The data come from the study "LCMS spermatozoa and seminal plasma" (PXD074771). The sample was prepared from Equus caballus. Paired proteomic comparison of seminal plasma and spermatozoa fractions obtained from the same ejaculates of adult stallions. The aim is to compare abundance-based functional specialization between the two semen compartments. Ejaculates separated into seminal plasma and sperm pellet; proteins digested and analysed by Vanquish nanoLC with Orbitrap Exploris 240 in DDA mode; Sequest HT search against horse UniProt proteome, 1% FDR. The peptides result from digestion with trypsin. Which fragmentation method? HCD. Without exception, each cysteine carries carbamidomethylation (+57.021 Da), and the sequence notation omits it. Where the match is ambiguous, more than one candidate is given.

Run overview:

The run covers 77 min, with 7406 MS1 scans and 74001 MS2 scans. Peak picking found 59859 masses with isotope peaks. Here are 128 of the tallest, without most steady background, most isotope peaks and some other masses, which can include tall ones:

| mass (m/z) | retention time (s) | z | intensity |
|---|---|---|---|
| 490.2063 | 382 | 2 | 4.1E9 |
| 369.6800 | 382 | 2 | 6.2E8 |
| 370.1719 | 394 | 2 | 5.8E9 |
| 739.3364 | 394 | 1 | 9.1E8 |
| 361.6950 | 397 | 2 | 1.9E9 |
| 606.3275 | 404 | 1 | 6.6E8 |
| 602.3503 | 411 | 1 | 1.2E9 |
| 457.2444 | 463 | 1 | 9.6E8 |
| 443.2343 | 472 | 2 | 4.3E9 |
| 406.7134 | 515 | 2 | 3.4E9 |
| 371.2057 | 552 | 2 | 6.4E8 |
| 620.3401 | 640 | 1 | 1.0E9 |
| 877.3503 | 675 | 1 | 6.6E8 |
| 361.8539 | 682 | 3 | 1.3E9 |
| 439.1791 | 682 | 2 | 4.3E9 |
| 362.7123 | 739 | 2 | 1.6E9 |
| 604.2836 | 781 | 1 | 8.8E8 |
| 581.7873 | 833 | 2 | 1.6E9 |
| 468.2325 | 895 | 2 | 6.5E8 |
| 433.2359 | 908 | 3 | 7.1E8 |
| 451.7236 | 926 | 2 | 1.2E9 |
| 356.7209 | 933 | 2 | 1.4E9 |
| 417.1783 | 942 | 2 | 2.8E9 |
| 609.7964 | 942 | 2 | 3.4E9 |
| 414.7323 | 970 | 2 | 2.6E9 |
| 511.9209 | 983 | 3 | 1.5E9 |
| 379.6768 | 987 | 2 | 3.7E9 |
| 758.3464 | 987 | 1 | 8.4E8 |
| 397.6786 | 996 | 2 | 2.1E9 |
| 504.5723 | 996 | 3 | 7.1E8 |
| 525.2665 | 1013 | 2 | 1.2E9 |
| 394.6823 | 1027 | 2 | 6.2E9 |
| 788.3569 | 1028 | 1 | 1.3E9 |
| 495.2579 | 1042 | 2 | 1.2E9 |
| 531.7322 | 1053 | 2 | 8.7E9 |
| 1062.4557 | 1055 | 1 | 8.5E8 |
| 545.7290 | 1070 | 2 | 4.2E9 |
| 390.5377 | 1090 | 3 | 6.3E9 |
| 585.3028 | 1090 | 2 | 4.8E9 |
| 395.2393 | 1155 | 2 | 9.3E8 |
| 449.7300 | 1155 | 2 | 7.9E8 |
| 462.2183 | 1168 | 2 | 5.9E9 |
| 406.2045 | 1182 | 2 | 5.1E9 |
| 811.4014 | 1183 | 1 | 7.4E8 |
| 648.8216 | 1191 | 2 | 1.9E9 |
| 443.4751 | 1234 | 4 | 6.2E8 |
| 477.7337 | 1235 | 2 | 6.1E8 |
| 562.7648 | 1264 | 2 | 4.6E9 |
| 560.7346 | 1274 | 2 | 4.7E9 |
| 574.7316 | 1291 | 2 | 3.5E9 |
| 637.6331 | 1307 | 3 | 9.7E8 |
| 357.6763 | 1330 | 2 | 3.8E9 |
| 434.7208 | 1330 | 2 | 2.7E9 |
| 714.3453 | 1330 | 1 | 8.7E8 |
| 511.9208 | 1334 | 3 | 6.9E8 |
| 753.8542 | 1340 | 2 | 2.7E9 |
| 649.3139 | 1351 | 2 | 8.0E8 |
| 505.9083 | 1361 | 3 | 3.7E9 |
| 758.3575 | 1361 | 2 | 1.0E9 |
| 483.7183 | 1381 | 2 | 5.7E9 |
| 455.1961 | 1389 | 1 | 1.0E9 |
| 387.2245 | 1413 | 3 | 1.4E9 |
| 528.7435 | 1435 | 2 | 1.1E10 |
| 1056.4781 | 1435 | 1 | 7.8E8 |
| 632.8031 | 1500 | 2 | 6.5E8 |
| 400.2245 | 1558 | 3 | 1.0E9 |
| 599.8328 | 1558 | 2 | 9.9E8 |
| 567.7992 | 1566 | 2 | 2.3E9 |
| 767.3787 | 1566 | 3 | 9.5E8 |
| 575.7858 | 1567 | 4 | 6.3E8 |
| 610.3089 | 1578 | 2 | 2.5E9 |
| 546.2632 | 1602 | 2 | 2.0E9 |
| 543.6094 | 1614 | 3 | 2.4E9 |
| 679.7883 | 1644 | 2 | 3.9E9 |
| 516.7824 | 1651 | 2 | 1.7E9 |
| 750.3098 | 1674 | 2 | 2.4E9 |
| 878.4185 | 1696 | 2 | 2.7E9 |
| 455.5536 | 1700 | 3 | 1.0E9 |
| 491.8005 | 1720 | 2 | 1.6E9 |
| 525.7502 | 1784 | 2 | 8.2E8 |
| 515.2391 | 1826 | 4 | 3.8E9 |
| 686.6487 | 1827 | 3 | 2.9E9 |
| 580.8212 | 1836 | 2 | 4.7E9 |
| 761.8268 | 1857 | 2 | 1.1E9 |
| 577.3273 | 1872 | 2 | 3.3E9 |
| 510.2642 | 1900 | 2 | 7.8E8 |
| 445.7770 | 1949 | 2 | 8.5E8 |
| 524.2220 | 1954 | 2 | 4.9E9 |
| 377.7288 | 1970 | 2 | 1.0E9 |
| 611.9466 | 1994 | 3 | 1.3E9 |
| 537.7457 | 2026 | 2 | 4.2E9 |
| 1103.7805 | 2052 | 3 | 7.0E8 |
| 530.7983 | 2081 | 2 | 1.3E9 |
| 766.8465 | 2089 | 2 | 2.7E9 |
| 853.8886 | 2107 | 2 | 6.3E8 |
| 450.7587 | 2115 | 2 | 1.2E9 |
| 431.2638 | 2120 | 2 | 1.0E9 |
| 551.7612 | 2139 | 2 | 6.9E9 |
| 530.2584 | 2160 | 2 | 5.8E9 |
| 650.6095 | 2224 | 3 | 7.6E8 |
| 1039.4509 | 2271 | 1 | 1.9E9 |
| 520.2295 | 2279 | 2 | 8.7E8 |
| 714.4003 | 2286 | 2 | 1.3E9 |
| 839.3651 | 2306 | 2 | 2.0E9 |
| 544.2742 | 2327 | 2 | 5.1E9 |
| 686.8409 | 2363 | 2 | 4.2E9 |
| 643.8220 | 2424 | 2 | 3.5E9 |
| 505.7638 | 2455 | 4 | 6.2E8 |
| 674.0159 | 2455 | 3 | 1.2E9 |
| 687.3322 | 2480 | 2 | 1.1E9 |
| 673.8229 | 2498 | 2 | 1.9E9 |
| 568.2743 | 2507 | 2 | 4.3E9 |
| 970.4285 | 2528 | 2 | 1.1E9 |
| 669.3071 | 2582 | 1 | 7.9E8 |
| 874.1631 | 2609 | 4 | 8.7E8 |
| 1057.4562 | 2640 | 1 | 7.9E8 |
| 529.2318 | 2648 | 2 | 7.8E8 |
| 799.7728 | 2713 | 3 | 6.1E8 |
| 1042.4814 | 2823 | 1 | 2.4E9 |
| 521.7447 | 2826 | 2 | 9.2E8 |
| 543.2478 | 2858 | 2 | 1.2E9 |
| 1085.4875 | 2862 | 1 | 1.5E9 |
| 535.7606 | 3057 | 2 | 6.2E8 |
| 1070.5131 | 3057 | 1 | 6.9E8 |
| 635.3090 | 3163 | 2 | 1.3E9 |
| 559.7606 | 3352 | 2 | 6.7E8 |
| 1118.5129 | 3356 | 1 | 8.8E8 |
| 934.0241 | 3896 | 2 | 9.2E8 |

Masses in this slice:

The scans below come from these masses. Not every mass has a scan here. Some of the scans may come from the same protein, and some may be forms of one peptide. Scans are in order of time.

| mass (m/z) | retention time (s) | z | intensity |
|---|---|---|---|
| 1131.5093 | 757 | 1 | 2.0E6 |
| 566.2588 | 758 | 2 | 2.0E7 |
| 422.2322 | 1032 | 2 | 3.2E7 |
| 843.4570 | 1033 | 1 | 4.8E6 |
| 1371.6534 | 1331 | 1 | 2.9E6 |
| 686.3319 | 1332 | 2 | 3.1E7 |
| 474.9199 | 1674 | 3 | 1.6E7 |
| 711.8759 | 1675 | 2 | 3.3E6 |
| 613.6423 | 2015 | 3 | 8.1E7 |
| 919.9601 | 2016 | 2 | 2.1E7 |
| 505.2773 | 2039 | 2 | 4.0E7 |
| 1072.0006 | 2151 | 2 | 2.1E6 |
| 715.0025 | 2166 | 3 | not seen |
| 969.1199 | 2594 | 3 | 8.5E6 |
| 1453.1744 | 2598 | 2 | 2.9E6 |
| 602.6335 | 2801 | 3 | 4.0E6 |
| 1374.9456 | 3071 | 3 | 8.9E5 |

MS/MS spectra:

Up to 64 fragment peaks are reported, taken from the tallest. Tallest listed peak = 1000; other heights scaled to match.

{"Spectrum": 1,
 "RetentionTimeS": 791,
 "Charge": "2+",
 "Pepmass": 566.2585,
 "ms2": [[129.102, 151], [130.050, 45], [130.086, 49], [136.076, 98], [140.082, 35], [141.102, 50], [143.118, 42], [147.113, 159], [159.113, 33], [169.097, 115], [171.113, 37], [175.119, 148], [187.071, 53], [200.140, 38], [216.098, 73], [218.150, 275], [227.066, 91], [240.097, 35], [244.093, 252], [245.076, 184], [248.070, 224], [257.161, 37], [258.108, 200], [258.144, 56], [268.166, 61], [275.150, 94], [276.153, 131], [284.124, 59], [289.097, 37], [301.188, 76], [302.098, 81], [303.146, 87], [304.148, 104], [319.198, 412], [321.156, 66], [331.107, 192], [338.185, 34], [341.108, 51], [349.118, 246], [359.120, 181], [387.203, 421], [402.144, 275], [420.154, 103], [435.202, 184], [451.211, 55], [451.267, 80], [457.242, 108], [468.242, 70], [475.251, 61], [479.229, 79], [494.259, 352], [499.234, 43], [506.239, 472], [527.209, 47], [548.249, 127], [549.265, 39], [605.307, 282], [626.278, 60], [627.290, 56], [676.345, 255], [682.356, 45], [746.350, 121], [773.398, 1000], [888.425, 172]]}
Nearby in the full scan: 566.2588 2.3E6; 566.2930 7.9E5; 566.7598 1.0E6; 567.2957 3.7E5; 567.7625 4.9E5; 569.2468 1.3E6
Identified fragments:
129.102 → y1-H2O
130.086 → y1-NH3
141.102 → int(PA-CO)
143.118 → int(AV-CO)
147.113 → y1
169.097 → int(PA)
171.113 → int(AV)
187.071 → int(GE)
216.098 → a3
227.066 → int(ED-H2O)
244.093 → b3
245.076 → int(ED)
257.161 → y2-H2O
258.144 → y2-NH3
268.166 → int(PAV)
284.124 → int(DPA)
289.097 → int(CQ)
302.098 → int(GED)
341.108 → b4-H2O
359.120 → b4
387.203 → y7^2
435.202 → y3
499.234 → int(PAVAC)
506.239 → y4
527.209 → b6
605.307 → y5
626.278 → b7
627.290 → int(PAVACQ)
676.345 → y6
773.398 → y7
888.425 → y8
Leading candidate: GGEDPAVACQK
Est. probability: 99%
Source protein: N(4)-(Beta-N-acetylglucosaminyl)-L-asparaginase (AGA, A0A5F5PLI4)

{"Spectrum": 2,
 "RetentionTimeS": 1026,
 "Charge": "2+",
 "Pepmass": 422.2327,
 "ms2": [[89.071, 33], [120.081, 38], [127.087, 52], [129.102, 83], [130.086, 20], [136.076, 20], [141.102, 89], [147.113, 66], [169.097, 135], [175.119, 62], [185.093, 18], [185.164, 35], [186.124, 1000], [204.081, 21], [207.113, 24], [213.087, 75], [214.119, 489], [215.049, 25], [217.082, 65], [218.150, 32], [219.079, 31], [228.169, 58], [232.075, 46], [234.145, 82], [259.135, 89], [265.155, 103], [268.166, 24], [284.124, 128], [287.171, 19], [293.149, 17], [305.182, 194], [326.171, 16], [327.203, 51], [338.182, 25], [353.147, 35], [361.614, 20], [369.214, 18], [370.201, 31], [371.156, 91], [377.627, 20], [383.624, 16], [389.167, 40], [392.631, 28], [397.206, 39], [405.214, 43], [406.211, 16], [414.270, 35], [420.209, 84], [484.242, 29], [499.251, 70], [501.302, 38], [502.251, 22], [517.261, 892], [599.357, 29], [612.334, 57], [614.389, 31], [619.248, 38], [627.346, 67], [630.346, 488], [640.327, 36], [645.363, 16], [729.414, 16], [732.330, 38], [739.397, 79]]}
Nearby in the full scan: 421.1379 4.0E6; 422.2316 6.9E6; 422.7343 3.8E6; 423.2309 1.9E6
Identified fragments:
129.102 → y1-H2O
130.086 → y1-NH3
147.113 → y1
185.093 → int(PD-CO)
186.124 → a2
213.087 → int(PD)
214.119 → b2
234.145 → y2
259.135 → y5^2
284.124 → int(PDA)
287.171 → y3-H2O
305.182 → y3
326.171 → int(IPD)
327.203 → b3
371.156 → int(PDAS)
397.206 → int(IPDA)
420.209 → y4
499.251 → y5-H2O
517.261 → y5
612.334 → y6-H2O
630.346 → y6
729.414 → y7
Leading candidate: NVIPDASK
Est. probability: 99%
Source protein: N(4)-(Beta-N-acetylglucosaminyl)-L-asparaginase (AGA, A0A5F5PLI4)

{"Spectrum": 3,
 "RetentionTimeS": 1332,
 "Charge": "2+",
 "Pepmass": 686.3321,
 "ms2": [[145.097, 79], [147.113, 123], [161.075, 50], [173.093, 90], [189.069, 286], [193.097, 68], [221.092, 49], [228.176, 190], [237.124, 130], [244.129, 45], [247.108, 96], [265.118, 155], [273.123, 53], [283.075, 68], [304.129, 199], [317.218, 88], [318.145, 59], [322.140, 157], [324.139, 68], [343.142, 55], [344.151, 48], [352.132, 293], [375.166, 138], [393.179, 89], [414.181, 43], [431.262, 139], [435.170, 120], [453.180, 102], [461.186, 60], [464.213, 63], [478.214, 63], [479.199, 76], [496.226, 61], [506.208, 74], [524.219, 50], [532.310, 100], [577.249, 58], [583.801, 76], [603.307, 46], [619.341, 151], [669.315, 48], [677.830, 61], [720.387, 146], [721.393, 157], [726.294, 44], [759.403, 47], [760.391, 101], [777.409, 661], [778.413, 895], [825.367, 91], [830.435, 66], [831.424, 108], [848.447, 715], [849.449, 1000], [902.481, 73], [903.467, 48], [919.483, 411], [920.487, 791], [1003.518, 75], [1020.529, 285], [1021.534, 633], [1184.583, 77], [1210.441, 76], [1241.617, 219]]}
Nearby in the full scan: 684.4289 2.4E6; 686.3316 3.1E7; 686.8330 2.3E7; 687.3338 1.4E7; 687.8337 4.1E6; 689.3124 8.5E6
Identified fragments:
145.097 → int(TA-CO)
147.113 → y1
161.075 → a2
173.093 → int(TA)
189.069 → b2
193.097 → int(GY-CO)
221.092 → int(GY)
237.124 → int(YT-CO)
244.129 → int(TAA)
247.108 → int(YT-H2O)
265.118 → int(YT)
304.129 → int(GYT-H2O)
317.218 → y3
322.140 → int(GYT)
324.139 → a3
352.132 → b3
393.179 → int(GYTA)
431.262 → y4
435.170 → b4-H2O
453.180 → b4
496.226 → a5
506.208 → b5-H2O
524.219 → b5
532.310 → y5
577.249 → b6-H2O
619.341 → y6
720.387 → y7
759.403 → y8-H2O
777.409 → y8
830.435 → y9-H2O
831.424 → y9-NH3
848.447 → y9
919.483 → y10
1020.529 → y11
Leading candidate: MGYTAAGTSTNGLK
Est. probability: 99%
Source protein: N(4)-(Beta-N-acetylglucosaminyl)-L-asparaginase (AGA, A0A5F5PLI4)

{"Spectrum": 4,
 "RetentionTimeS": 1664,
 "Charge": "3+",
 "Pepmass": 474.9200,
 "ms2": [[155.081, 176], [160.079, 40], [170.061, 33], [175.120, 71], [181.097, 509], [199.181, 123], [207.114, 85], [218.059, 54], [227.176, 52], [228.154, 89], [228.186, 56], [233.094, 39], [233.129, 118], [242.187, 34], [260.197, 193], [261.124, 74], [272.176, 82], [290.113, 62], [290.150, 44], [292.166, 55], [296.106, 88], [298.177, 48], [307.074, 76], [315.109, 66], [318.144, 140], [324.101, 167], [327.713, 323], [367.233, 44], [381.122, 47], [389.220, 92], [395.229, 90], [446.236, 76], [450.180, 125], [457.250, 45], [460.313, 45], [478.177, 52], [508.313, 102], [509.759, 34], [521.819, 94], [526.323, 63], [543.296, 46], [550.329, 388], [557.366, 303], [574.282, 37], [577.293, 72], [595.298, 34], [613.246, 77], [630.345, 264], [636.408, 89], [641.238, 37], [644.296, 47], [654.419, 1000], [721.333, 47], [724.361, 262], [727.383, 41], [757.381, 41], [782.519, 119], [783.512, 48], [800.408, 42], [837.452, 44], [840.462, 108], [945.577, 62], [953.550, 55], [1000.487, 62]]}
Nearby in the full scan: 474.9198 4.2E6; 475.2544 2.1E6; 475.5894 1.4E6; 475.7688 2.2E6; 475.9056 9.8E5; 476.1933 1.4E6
Identified fragments:
155.081 → int(GP)
199.181 → int(IL-CO)
218.059 → int(CG)
227.176 → int(IL)
233.129 → int(PY-CO)
242.187 → y2-H2O
260.197 → y2
261.124 → int(PY)
292.166 → int(YK)
296.106 → a2
298.177 → int(PSI)
318.144 → int(GPY)
324.101 → b2
327.713 → y6^2
381.122 → b3
389.220 → int(PYK)
395.229 → int(PPSI)
450.180 → a4
460.313 → y4
478.177 → b4
508.313 → int(PPSIL)
521.819 → y9^2
550.329 → y10^2
557.366 → y5
613.246 → a5
630.345 → y11^2
636.408 → y6-H2O
641.238 → b5
654.419 → y6
782.519 → y7
945.577 → y8
Leading candidate: YCGPYKPPSILK
Est. probability: 99%
Source protein: N(4)-(Beta-N-acetylglucosaminyl)-L-asparaginase (AGA, A0A5F5PLI4)

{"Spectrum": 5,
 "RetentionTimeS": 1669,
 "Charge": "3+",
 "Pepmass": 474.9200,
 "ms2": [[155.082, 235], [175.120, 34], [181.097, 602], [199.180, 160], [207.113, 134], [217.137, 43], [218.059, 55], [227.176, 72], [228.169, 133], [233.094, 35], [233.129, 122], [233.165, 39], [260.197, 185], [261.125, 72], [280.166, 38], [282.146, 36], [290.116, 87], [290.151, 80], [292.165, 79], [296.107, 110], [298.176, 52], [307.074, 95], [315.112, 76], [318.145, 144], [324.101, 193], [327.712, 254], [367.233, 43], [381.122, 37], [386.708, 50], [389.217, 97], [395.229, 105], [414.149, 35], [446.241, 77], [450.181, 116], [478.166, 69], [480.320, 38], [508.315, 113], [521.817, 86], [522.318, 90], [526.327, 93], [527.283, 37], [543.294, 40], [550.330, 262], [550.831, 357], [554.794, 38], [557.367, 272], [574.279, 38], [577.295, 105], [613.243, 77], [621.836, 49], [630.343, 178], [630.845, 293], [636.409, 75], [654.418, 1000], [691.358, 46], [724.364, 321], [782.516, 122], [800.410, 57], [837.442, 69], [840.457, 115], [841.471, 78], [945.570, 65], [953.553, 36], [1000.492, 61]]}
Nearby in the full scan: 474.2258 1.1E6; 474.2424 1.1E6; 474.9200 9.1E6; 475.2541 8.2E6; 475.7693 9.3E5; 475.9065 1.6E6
Same precursor as scan 4 and at about the same time. Recurring here: scan 4's y5, y6, y6^2, y7, y8, y9^2, y10^2 and y11^2.
Identified fragments:
260.197 → y2
280.166 → int(PSI-H2O)
282.146 → int(PPS)
296.107 → a2
298.176 → int(PSI)
315.112 → int(CGP)
318.145 → int(GPY)
324.101 → b2
327.712 → y6^2
381.122 → b3
389.217 → int(PYK)
395.229 → int(PPSI)
446.241 → int(GPYK)
508.315 → int(PPSIL)
521.817 → y9^2
522.318 → y9^2 iso1
550.330 → y10^2
550.831 → y10^2 iso1
557.367 → y5
621.836 → y11-NH3^2
630.343 → y11^2
636.409 → y6-H2O
654.418 → y6
782.516 → y7
945.570 → y8
Leading candidate: YCGPYKPPSILK
Est. probability: 99%
Source protein: N(4)-(Beta-N-acetylglucosaminyl)-L-asparaginase (AGA, A0A5F5PLI4)

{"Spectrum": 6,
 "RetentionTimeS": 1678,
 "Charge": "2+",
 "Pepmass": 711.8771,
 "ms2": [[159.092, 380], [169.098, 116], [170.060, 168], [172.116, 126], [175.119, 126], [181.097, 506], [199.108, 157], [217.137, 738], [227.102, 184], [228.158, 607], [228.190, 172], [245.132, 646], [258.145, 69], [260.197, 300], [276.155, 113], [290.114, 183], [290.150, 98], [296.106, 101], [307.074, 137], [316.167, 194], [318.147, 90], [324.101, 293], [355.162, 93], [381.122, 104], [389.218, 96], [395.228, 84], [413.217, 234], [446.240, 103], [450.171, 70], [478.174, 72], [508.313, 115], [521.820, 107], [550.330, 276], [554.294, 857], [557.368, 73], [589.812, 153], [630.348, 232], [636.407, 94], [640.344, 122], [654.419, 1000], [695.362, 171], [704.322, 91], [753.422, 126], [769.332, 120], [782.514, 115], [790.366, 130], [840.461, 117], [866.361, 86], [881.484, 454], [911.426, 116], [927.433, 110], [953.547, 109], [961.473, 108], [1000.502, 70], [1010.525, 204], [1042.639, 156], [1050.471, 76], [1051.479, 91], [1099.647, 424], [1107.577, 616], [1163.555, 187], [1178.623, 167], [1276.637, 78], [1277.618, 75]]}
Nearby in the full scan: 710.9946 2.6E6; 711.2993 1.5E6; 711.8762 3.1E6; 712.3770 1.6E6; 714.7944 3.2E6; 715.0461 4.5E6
The same neutral mass as scan 4, at another charge and at about the same time. The peaks in common include scan 4's b4, y2, y5, y6, y7, y9^2, y10^2 and y11^2.
Identified fragments:
260.197 → y2
296.106 → a2
318.147 → int(GPY)
324.101 → b2
381.122 → b3
389.218 → int(PYK)
395.228 → int(PPSI)
446.240 → int(GPYK)
478.174 → b4
508.313 → int(PPSIL)
521.820 → y9^2
550.330 → y10^2
557.368 → y5
630.348 → y11^2
636.407 → y6-H2O
654.419 → y6
769.332 → b6
782.514 → y7
1042.639 → y9
1050.471 → b9
1051.479 → b9 iso1
1099.647 → y10
1163.555 → b10
1276.637 → b11
Leading candidate: YCGPYKPPSILK
Est. probability: 99%
Source protein: N(4)-(Beta-N-acetylglucosaminyl)-L-asparaginase (AGA, A0A5F5PLI4)

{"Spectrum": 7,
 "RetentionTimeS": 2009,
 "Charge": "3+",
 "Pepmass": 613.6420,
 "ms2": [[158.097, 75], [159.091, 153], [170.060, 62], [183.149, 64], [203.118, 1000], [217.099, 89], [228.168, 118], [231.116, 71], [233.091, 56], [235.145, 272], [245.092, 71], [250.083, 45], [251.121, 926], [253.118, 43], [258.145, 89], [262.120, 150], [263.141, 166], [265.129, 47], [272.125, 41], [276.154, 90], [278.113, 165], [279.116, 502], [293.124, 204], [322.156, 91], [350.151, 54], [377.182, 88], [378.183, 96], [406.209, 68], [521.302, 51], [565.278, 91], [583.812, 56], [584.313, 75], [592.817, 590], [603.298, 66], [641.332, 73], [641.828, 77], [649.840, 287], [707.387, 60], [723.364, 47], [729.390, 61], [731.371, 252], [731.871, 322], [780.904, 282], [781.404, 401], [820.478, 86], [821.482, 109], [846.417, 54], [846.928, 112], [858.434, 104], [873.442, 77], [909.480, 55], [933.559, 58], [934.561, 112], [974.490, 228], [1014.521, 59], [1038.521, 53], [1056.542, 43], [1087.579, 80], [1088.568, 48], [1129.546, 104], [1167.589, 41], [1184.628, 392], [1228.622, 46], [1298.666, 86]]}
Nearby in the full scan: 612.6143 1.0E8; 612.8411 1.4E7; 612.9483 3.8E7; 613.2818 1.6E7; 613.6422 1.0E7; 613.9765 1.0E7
Identified fragments:
231.116 → int(MV)
235.145 → int(VY-CO)
251.121 → a2
258.145 → y2-H2O
263.141 → int(VY)
276.154 → y2
278.113 → int(YN)
279.116 → b2
377.182 → int(VYN)
378.183 → b3
583.812 → y10-H2O^2
584.313 → y10-H2O^2 iso1
592.817 → y10^2
603.298 → y5
641.332 → y11-NH3^2
641.828 → y11-NH3^2 iso1
649.840 → y11^2
731.371 → y12^2
731.871 → y12^2 iso1
780.904 → y13^2
781.404 → y13^2 iso1
846.417 → y14^2
873.442 → y7
974.490 → y8
1087.579 → y9
1184.628 → y10
1298.666 → y11
Leading candidate: FMVYNPLTNRPTEEK
Est. probability: 99%
Source protein: N(4)-(Beta-N-acetylglucosaminyl)-L-asparaginase (AGA, A0A5F5PLI4)

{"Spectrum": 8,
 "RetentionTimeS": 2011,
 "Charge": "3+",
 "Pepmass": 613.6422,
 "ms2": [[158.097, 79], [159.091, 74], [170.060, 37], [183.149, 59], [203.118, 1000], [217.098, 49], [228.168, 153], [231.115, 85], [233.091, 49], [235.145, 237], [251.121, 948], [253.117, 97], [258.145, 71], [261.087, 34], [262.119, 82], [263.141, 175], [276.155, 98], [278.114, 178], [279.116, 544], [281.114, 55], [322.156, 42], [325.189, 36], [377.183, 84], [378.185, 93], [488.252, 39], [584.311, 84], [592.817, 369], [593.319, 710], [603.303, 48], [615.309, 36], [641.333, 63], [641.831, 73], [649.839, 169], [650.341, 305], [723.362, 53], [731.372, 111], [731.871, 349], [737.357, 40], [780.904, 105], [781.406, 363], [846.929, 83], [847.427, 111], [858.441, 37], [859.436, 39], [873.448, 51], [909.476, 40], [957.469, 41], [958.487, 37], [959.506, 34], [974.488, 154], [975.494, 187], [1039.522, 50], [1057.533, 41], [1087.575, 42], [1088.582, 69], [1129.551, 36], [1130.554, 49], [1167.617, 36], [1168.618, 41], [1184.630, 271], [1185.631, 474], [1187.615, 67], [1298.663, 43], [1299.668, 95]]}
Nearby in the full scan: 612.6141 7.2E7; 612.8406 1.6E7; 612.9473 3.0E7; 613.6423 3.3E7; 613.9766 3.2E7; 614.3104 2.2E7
The same precursor as scan 7 and at about the same time. Shared peaks include that scan's y8, y9, y10, y10^2, y11, y11^2, y12^2 and y13^2.
Identified fragments:
251.121 → a2
258.145 → y2-H2O
276.155 → y2
279.116 → b2
325.189 → int(NPL)
377.183 → int(VYN)
378.185 → b3
488.252 → int(YNPL)
592.817 → y10^2
603.303 → y5
649.839 → y11^2
731.372 → y12^2
780.904 → y13^2
873.448 → y7
957.469 → y8-NH3
974.488 → y8
975.494 → y8 iso1
1087.575 → y9
1184.630 → y10
1298.663 → y11
Leading candidate: FMVYNPLTNRPTEEK
Est. probability: 99%
Source protein: N(4)-(Beta-N-acetylglucosaminyl)-L-asparaginase (AGA, A0A5F5PLI4)

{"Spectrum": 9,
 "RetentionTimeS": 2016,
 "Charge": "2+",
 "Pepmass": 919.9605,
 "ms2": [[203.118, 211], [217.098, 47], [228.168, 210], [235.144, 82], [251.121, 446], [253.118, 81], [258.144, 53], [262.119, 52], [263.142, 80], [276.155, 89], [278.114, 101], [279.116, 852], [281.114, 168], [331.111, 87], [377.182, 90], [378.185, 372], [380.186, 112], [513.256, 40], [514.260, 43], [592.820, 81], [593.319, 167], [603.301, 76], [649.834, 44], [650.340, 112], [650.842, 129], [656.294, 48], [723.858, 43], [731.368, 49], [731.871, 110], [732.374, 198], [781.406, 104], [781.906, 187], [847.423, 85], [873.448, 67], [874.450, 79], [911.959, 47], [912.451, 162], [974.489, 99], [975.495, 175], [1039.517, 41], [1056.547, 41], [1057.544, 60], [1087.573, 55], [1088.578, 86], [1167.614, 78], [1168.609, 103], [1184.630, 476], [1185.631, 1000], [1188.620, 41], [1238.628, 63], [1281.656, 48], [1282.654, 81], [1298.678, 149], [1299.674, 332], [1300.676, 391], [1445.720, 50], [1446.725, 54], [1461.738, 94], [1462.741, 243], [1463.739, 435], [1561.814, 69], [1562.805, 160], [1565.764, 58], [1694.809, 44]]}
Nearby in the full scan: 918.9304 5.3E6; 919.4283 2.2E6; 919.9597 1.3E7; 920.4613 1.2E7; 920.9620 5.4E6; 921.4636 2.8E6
Same neutral mass as scan 8, at another charge and at about the same time. Recurring here: scan 8's y7, y8, y9, y10, y10^2, y11, y11^2 and y12^2.
Identified fragments:
251.121 → a2
258.144 → y2-H2O
276.155 → y2
279.116 → b2
377.182 → int(VYN)
378.185 → b3
592.820 → y10^2
603.301 → y5
649.834 → y11^2
731.368 → y12^2
847.423 → b7-H2O
873.448 → y7
974.489 → y8
1087.573 → y9
1167.614 → y10-NH3
1168.609 → y10-NH3 iso1
1184.630 → y10
1281.656 → y11-NH3
1298.678 → y11
1461.738 → y12
Leading candidate: FMVYNPLTNRPTEEK
Est. probability: 99%
Source protein: N(4)-(Beta-N-acetylglucosaminyl)-L-asparaginase (AGA, A0A5F5PLI4)

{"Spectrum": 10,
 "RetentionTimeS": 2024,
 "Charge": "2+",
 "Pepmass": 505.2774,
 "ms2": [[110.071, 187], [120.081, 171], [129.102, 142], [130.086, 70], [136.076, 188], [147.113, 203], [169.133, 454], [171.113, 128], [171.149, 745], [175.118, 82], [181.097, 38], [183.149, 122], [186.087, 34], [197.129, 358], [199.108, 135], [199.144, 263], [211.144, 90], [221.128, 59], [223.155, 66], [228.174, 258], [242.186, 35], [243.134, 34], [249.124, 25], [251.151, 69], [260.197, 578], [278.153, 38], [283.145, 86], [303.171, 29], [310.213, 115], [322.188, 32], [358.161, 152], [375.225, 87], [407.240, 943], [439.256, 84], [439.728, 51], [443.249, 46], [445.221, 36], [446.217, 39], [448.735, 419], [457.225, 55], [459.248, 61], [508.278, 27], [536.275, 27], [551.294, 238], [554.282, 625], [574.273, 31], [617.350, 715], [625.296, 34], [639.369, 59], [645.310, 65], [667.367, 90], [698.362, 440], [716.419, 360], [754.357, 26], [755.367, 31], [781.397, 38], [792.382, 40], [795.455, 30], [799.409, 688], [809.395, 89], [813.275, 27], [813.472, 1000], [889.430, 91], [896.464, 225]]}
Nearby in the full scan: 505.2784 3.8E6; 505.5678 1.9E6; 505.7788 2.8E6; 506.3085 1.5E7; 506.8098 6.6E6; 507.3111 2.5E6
Identified fragments:
120.081 → immonium F
175.118 → y1
183.149 → a2
211.144 → b2
322.188 → y2
439.728 → y7-H2O^2
448.735 → y7^2
551.294 → y4
698.362 → y5
781.397 → y6-H2O
799.409 → y6
896.464 → y7
Leading candidate: LPTFTQFR
Est. probability: 99%
Source protein: N(4)-(Beta-N-acetylglucosaminyl)-L-asparaginase (AGA, A0A5F5PLI4)
Likely interfering peptide: YFANEPFADFHR (3+), giving y3 459.248, y4 574.273, y5 645.310, y6 792.382, y7 889.430

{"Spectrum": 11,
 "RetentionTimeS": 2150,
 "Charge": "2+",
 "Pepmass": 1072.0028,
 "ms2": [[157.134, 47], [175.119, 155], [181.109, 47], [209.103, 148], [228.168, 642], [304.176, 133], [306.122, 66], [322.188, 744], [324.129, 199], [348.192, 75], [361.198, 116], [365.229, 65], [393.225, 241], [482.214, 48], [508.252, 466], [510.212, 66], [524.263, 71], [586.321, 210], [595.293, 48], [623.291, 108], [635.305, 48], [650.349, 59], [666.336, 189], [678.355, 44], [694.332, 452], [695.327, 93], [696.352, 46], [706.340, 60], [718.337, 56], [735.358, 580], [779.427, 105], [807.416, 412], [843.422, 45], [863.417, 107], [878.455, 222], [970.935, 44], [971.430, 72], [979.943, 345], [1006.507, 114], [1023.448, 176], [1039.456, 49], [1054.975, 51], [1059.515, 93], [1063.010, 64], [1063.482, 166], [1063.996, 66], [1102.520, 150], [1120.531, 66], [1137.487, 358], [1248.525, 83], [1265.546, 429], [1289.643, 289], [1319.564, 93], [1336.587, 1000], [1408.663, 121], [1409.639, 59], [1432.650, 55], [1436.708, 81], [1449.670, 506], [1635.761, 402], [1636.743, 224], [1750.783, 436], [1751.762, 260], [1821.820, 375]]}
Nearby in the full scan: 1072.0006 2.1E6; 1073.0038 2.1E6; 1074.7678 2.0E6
Identified fragments:
157.134 → a2
175.119 → y1
181.109 → int(HA-CO)
209.103 → int(HA)
304.176 → b3-H2O
322.188 → b3
324.129 → int(HAD)
361.198 → y2
365.229 → a4
393.225 → b4
508.252 → b5
510.212 → int(HADW)
524.263 → y3
666.336 → a6
694.332 → b6
718.337 → y5-NH3
735.358 → y5
779.427 → a7
807.416 → b7
863.417 → y6
878.455 → b8
970.935 → y15-H2O^2
971.430 → y15-NH3^2
979.943 → y15^2
1006.507 → b9
1023.448 → y7
1063.482 → p-NH3^2
1137.487 → y8
1248.525 → y9-NH3
1265.546 → y9
1319.564 → y10-NH3
1336.587 → y10
1432.650 → y11-NH3
1449.670 → y11
1635.761 → y12
1750.783 → y13
1821.820 → y14
Leading candidate: ALHADWLAQNCQPNYWR
Est. probability: 99%
Source protein: N(4)-(Beta-N-acetylglucosaminyl)-L-asparaginase (AGA, A0A5F5PLI4)

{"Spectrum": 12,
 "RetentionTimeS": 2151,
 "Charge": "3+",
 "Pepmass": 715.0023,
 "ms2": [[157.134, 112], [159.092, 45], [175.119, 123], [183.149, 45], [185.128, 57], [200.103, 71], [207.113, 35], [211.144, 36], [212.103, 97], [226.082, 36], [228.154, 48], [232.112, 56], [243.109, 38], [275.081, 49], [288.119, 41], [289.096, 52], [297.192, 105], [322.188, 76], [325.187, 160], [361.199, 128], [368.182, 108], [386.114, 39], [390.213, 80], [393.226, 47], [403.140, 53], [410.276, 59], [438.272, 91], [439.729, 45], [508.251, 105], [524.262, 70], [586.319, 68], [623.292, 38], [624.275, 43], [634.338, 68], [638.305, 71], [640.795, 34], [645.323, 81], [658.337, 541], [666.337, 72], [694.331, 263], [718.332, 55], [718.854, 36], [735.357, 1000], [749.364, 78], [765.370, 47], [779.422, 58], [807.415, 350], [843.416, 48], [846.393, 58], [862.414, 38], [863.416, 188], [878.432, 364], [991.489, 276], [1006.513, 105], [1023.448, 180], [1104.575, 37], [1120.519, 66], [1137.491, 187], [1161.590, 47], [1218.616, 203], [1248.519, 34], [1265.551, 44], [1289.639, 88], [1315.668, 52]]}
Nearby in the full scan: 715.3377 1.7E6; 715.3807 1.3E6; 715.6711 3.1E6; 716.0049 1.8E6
The same neutral mass as scan 11, in a different charge state and at about the same time. Shared peaks include that scan's y1, y2, y3, y5, y6, y7, y8 and y9.
Identified fragments:
157.134 → a2
159.092 → immonium W
175.119 → y1
185.128 → b2
200.103 → int(AQ)
212.103 → int(PN)
243.109 → int(QN)
275.081 → int(NC)
289.096 → int(CQ)
322.188 → b3
361.199 → y2
368.182 → y5^2
393.226 → b4
403.140 → int(QNC)
439.729 → b8^2
508.251 → b5
524.262 → y3
638.305 → y4
640.795 → b11^2
666.337 → a6
694.331 → b6
718.332 → y5-NH3
735.357 → y5
779.422 → a7
807.415 → b7
846.393 → y6-NH3
863.416 → y6
1006.513 → b9
1023.448 → y7
1137.491 → y8
1248.519 → y9-NH3
1265.551 → y9
Leading candidate: ALHADWLAQNCQPNYWR
Est. probability: 99%
Source protein: N(4)-(Beta-N-acetylglucosaminyl)-L-asparaginase (AGA, A0A5F5PLI4)
Likely interfering peptide: IPGGIIEDSCVLR (2+), giving b2 211.144, b4 325.187, b5 438.272, y5 634.338, y6 749.364, y8 991.489, y9 1104.575, y10 1161.590, y11 1218.616, y12 1315.668

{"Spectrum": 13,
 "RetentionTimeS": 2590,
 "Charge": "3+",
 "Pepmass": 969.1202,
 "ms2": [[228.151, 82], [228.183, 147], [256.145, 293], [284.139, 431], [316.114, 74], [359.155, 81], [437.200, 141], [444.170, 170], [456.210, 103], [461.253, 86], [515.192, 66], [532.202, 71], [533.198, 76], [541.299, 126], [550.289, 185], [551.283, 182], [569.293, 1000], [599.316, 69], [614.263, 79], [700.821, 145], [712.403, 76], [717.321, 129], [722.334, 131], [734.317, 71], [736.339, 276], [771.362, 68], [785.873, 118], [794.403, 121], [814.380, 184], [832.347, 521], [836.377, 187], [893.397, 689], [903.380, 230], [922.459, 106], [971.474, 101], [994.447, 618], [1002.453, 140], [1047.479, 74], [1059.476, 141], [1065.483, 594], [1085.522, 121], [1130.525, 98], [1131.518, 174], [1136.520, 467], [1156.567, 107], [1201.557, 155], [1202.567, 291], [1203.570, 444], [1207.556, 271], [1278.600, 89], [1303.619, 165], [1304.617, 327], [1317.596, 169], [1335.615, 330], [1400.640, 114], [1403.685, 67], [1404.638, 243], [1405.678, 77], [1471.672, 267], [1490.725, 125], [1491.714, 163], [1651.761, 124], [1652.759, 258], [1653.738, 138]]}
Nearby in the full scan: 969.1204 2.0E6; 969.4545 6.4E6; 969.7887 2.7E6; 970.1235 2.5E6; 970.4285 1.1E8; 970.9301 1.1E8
Identified fragments:
316.114 → int(AED)
359.155 → b4
437.200 → y3
456.210 → b5
541.299 → a6
550.289 → y4
551.283 → b6-H2O
569.293 → b6
722.334 → y6
794.403 → b9
836.377 → y7
893.397 → y8
922.459 → b11
994.447 → y9
1047.479 → y10-H2O
1065.483 → y10
1085.522 → b12
1136.520 → y11
1156.567 → b13
1207.556 → y12
1278.600 → y13
1335.615 → y14
1400.640 → b15
1471.672 → b16
Leading candidate: VGDSPIPGAGAYAEDAVGAAAATGNGDIMMR
Est. probability: 99%
Source protein: N(4)-(Beta-N-acetylglucosaminyl)-L-asparaginase (AGA, A0A5F5PLI4)

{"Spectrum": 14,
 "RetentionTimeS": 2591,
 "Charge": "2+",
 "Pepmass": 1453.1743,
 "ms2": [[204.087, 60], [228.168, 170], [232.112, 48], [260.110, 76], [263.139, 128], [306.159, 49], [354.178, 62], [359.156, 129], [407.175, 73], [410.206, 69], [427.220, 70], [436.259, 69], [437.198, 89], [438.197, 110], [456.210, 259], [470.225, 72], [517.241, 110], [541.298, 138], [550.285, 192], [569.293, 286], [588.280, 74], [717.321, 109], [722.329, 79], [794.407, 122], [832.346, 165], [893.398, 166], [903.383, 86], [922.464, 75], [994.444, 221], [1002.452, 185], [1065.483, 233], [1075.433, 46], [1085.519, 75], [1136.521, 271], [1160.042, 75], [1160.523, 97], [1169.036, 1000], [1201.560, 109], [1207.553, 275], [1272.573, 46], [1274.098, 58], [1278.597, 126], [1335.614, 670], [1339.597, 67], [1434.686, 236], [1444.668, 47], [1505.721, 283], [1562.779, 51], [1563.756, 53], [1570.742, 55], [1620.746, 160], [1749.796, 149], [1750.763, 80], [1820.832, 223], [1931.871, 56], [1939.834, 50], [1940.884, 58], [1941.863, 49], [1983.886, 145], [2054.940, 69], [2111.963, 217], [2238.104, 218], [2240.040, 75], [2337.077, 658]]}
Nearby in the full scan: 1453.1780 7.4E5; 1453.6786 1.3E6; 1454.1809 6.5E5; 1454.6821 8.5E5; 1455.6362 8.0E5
The same neutral mass as scan 13, in a different charge state and at about the same time. Recurring here: scan 13's y6, y8, y9, y10, y11, y12, y13 and y14.
Identified fragments:
306.159 → y2
354.178 → int(PGAGA)
359.156 → b4
436.259 → int(PIPGA)
437.198 → y3
438.197 → b5-H2O
456.210 → b5
517.241 → int(PGAGAY)
541.298 → a6
550.285 → y4
569.293 → b6
722.329 → y6
794.407 → b9
893.398 → y8
922.464 → b11
994.444 → y9
1065.483 → y10
1085.519 → b12
1136.521 → y11
1160.042 → y25-H2O^2
1160.523 → y25-NH3^2
1169.036 → y25^2
1207.553 → y12
1274.098 → y27^2
1278.597 → y13
1335.614 → y14
1434.686 → y15
1444.668 → p-NH3^2
1505.721 → y16
1570.742 → b17
1620.746 → y17
1749.796 → y18
1820.832 → y19
1983.886 → y20
2054.940 → y21
2111.963 → y22
2337.077 → y25
Leading candidate: VGDSPIPGAGAYAEDAVGAAAATGNGDIMMR
Est. probability: 99%
Source protein: N(4)-(Beta-N-acetylglucosaminyl)-L-asparaginase (AGA, A0A5F5PLI4)

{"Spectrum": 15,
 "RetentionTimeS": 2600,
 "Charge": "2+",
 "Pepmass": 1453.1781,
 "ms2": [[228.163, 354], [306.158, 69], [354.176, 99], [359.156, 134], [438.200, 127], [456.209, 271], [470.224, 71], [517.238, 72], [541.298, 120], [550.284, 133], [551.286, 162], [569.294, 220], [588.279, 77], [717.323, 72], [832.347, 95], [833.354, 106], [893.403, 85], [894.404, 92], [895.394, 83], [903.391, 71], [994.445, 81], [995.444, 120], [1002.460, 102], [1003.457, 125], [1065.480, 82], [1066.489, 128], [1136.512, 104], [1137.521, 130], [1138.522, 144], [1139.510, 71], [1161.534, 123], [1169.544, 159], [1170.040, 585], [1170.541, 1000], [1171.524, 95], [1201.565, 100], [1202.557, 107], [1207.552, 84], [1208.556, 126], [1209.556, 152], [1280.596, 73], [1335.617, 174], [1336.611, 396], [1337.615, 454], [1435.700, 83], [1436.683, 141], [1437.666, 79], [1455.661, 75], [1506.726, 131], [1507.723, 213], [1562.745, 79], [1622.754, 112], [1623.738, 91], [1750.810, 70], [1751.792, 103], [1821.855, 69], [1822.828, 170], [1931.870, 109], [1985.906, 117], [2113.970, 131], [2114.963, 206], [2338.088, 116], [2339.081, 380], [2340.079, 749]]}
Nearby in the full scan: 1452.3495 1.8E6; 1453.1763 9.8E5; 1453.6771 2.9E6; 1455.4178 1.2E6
The same neutral mass as scan 13, at another charge and at about the same time. Shared peaks include scan 13's b6, y4, y8, y9, y10, y11, y12 and y14.
Identified fragments:
306.158 → y2
354.176 → int(PGAGA)
359.156 → b4
438.200 → b5-H2O
456.209 → b5
517.238 → int(PGAGAY)
541.298 → a6
550.284 → y4
551.286 → b6-H2O
569.294 → b6
893.403 → y8
894.404 → y8 iso1
994.445 → y9
1065.480 → y10
1136.512 → y11
1137.521 → y11 iso1
1138.522 → y11 iso2
1207.552 → y12
1335.617 → y14
2338.088 → b27-H2O
Leading candidate: VGDSPIPGAGAYAEDAVGAAAATGNGDIMMR
Est. probability: 90%
Source protein: N(4)-(Beta-N-acetylglucosaminyl)-L-asparaginase (AGA, A0A5F5PLI4)

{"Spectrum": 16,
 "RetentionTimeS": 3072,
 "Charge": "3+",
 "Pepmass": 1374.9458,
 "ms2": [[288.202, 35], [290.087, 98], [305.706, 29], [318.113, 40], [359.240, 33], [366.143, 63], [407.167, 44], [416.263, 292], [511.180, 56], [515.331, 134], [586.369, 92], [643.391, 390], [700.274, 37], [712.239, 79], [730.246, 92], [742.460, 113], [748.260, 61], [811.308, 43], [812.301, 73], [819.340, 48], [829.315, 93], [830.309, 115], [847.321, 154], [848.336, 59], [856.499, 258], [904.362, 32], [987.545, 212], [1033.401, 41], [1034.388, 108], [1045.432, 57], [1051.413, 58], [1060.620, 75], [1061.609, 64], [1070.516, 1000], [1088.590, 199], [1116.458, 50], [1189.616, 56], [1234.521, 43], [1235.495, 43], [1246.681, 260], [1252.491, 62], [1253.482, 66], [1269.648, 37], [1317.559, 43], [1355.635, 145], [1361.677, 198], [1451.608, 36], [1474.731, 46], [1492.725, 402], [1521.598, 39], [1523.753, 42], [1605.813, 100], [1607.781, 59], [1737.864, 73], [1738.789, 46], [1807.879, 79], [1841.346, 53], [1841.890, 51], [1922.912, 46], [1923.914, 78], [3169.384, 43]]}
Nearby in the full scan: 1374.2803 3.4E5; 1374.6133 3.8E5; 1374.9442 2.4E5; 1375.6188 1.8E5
Identified fragments:
288.202 → y2
318.113 → int(DAM)
359.240 → y3
416.263 → y4
515.331 → y5
586.369 → y6
643.391 → y7
730.246 → b6-H2O
742.460 → y8
748.260 → b6
829.315 → b7-H2O
830.309 → b7-NH3
847.321 → b7
856.499 → y9
904.362 → b8
987.545 → y10
1033.401 → b9-H2O
1034.388 → b9-NH3
1051.413 → b9
1088.590 → y11
1252.491 → b12
1361.677 → y14
1474.731 → y15-H2O
1492.725 → y15
1605.813 → y16
1807.879 → y18
1922.912 → y19
1923.914 → y19 iso1
Leading candidate: EQCDNTVGFGGSP(ox)DESGETTLDAMIMDGTTMNVGAVGALR at M+3
Est. probability: 65%
Other contenders: EQCDNTVGFGGSPDESGETTLDAM(ox)IMDGTTMNVGAVGALR at M+3, 25%
Source protein: N(4)-(Beta-N-acetylglucosaminyl)-L-asparaginase (AGA, A0A5F5PLI4)

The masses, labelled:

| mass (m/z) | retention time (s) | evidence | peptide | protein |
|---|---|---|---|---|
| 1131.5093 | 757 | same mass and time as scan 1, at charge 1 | GGEDPAVACQK | AGA |
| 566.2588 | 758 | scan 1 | GGEDPAVACQK | AGA |
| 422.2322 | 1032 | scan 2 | NVIPDASK | AGA |
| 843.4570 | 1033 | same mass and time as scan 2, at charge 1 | NVIPDASK | AGA |
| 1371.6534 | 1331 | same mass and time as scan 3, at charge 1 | MGYTAAGTSTNGLK | AGA |
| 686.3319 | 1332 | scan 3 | MGYTAAGTSTNGLK | AGA |
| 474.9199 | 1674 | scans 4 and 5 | YCGPYKPPSILK | AGA |
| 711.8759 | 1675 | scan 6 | YCGPYKPPSILK | AGA |
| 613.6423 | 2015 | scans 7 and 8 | FMVYNPLTNRPTEEK | AGA |
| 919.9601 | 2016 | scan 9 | FMVYNPLTNRPTEEK | AGA |
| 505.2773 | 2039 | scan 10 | LPTFTQFR | AGA |
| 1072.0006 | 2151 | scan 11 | ALHADWLAQNCQPNYWR | AGA |
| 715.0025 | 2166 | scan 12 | ALHADWLAQNCQPNYWR | AGA |
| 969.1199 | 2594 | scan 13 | VGDSPIPGAGAYAEDAVGAAAATGNGDIMMR | AGA |
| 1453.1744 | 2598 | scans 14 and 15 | VGDSPIPGAGAYAEDAVGAAAATGNGDIMMR | AGA |
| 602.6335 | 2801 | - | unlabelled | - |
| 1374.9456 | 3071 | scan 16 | EQCDNTVGFGGSP(ox)DESGETTLDAMIMDGTTMNVGAVGALR at M+3 (site uncertain) | AGA |

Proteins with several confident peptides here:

- Scans 1, 2, 3, 4, 5, 6, 7, 8, 9, 10, 11, 12, 13, 14, 15 and 16: 9 peptides of N(4)-(Beta-N-acetylglucosaminyl)-L-asparaginase (AGA, A0A5F5PLI4). These scans cover residues 67-106, 153-189, 215-228, 235-265, 278-288 and 320-342 of its 346 residues.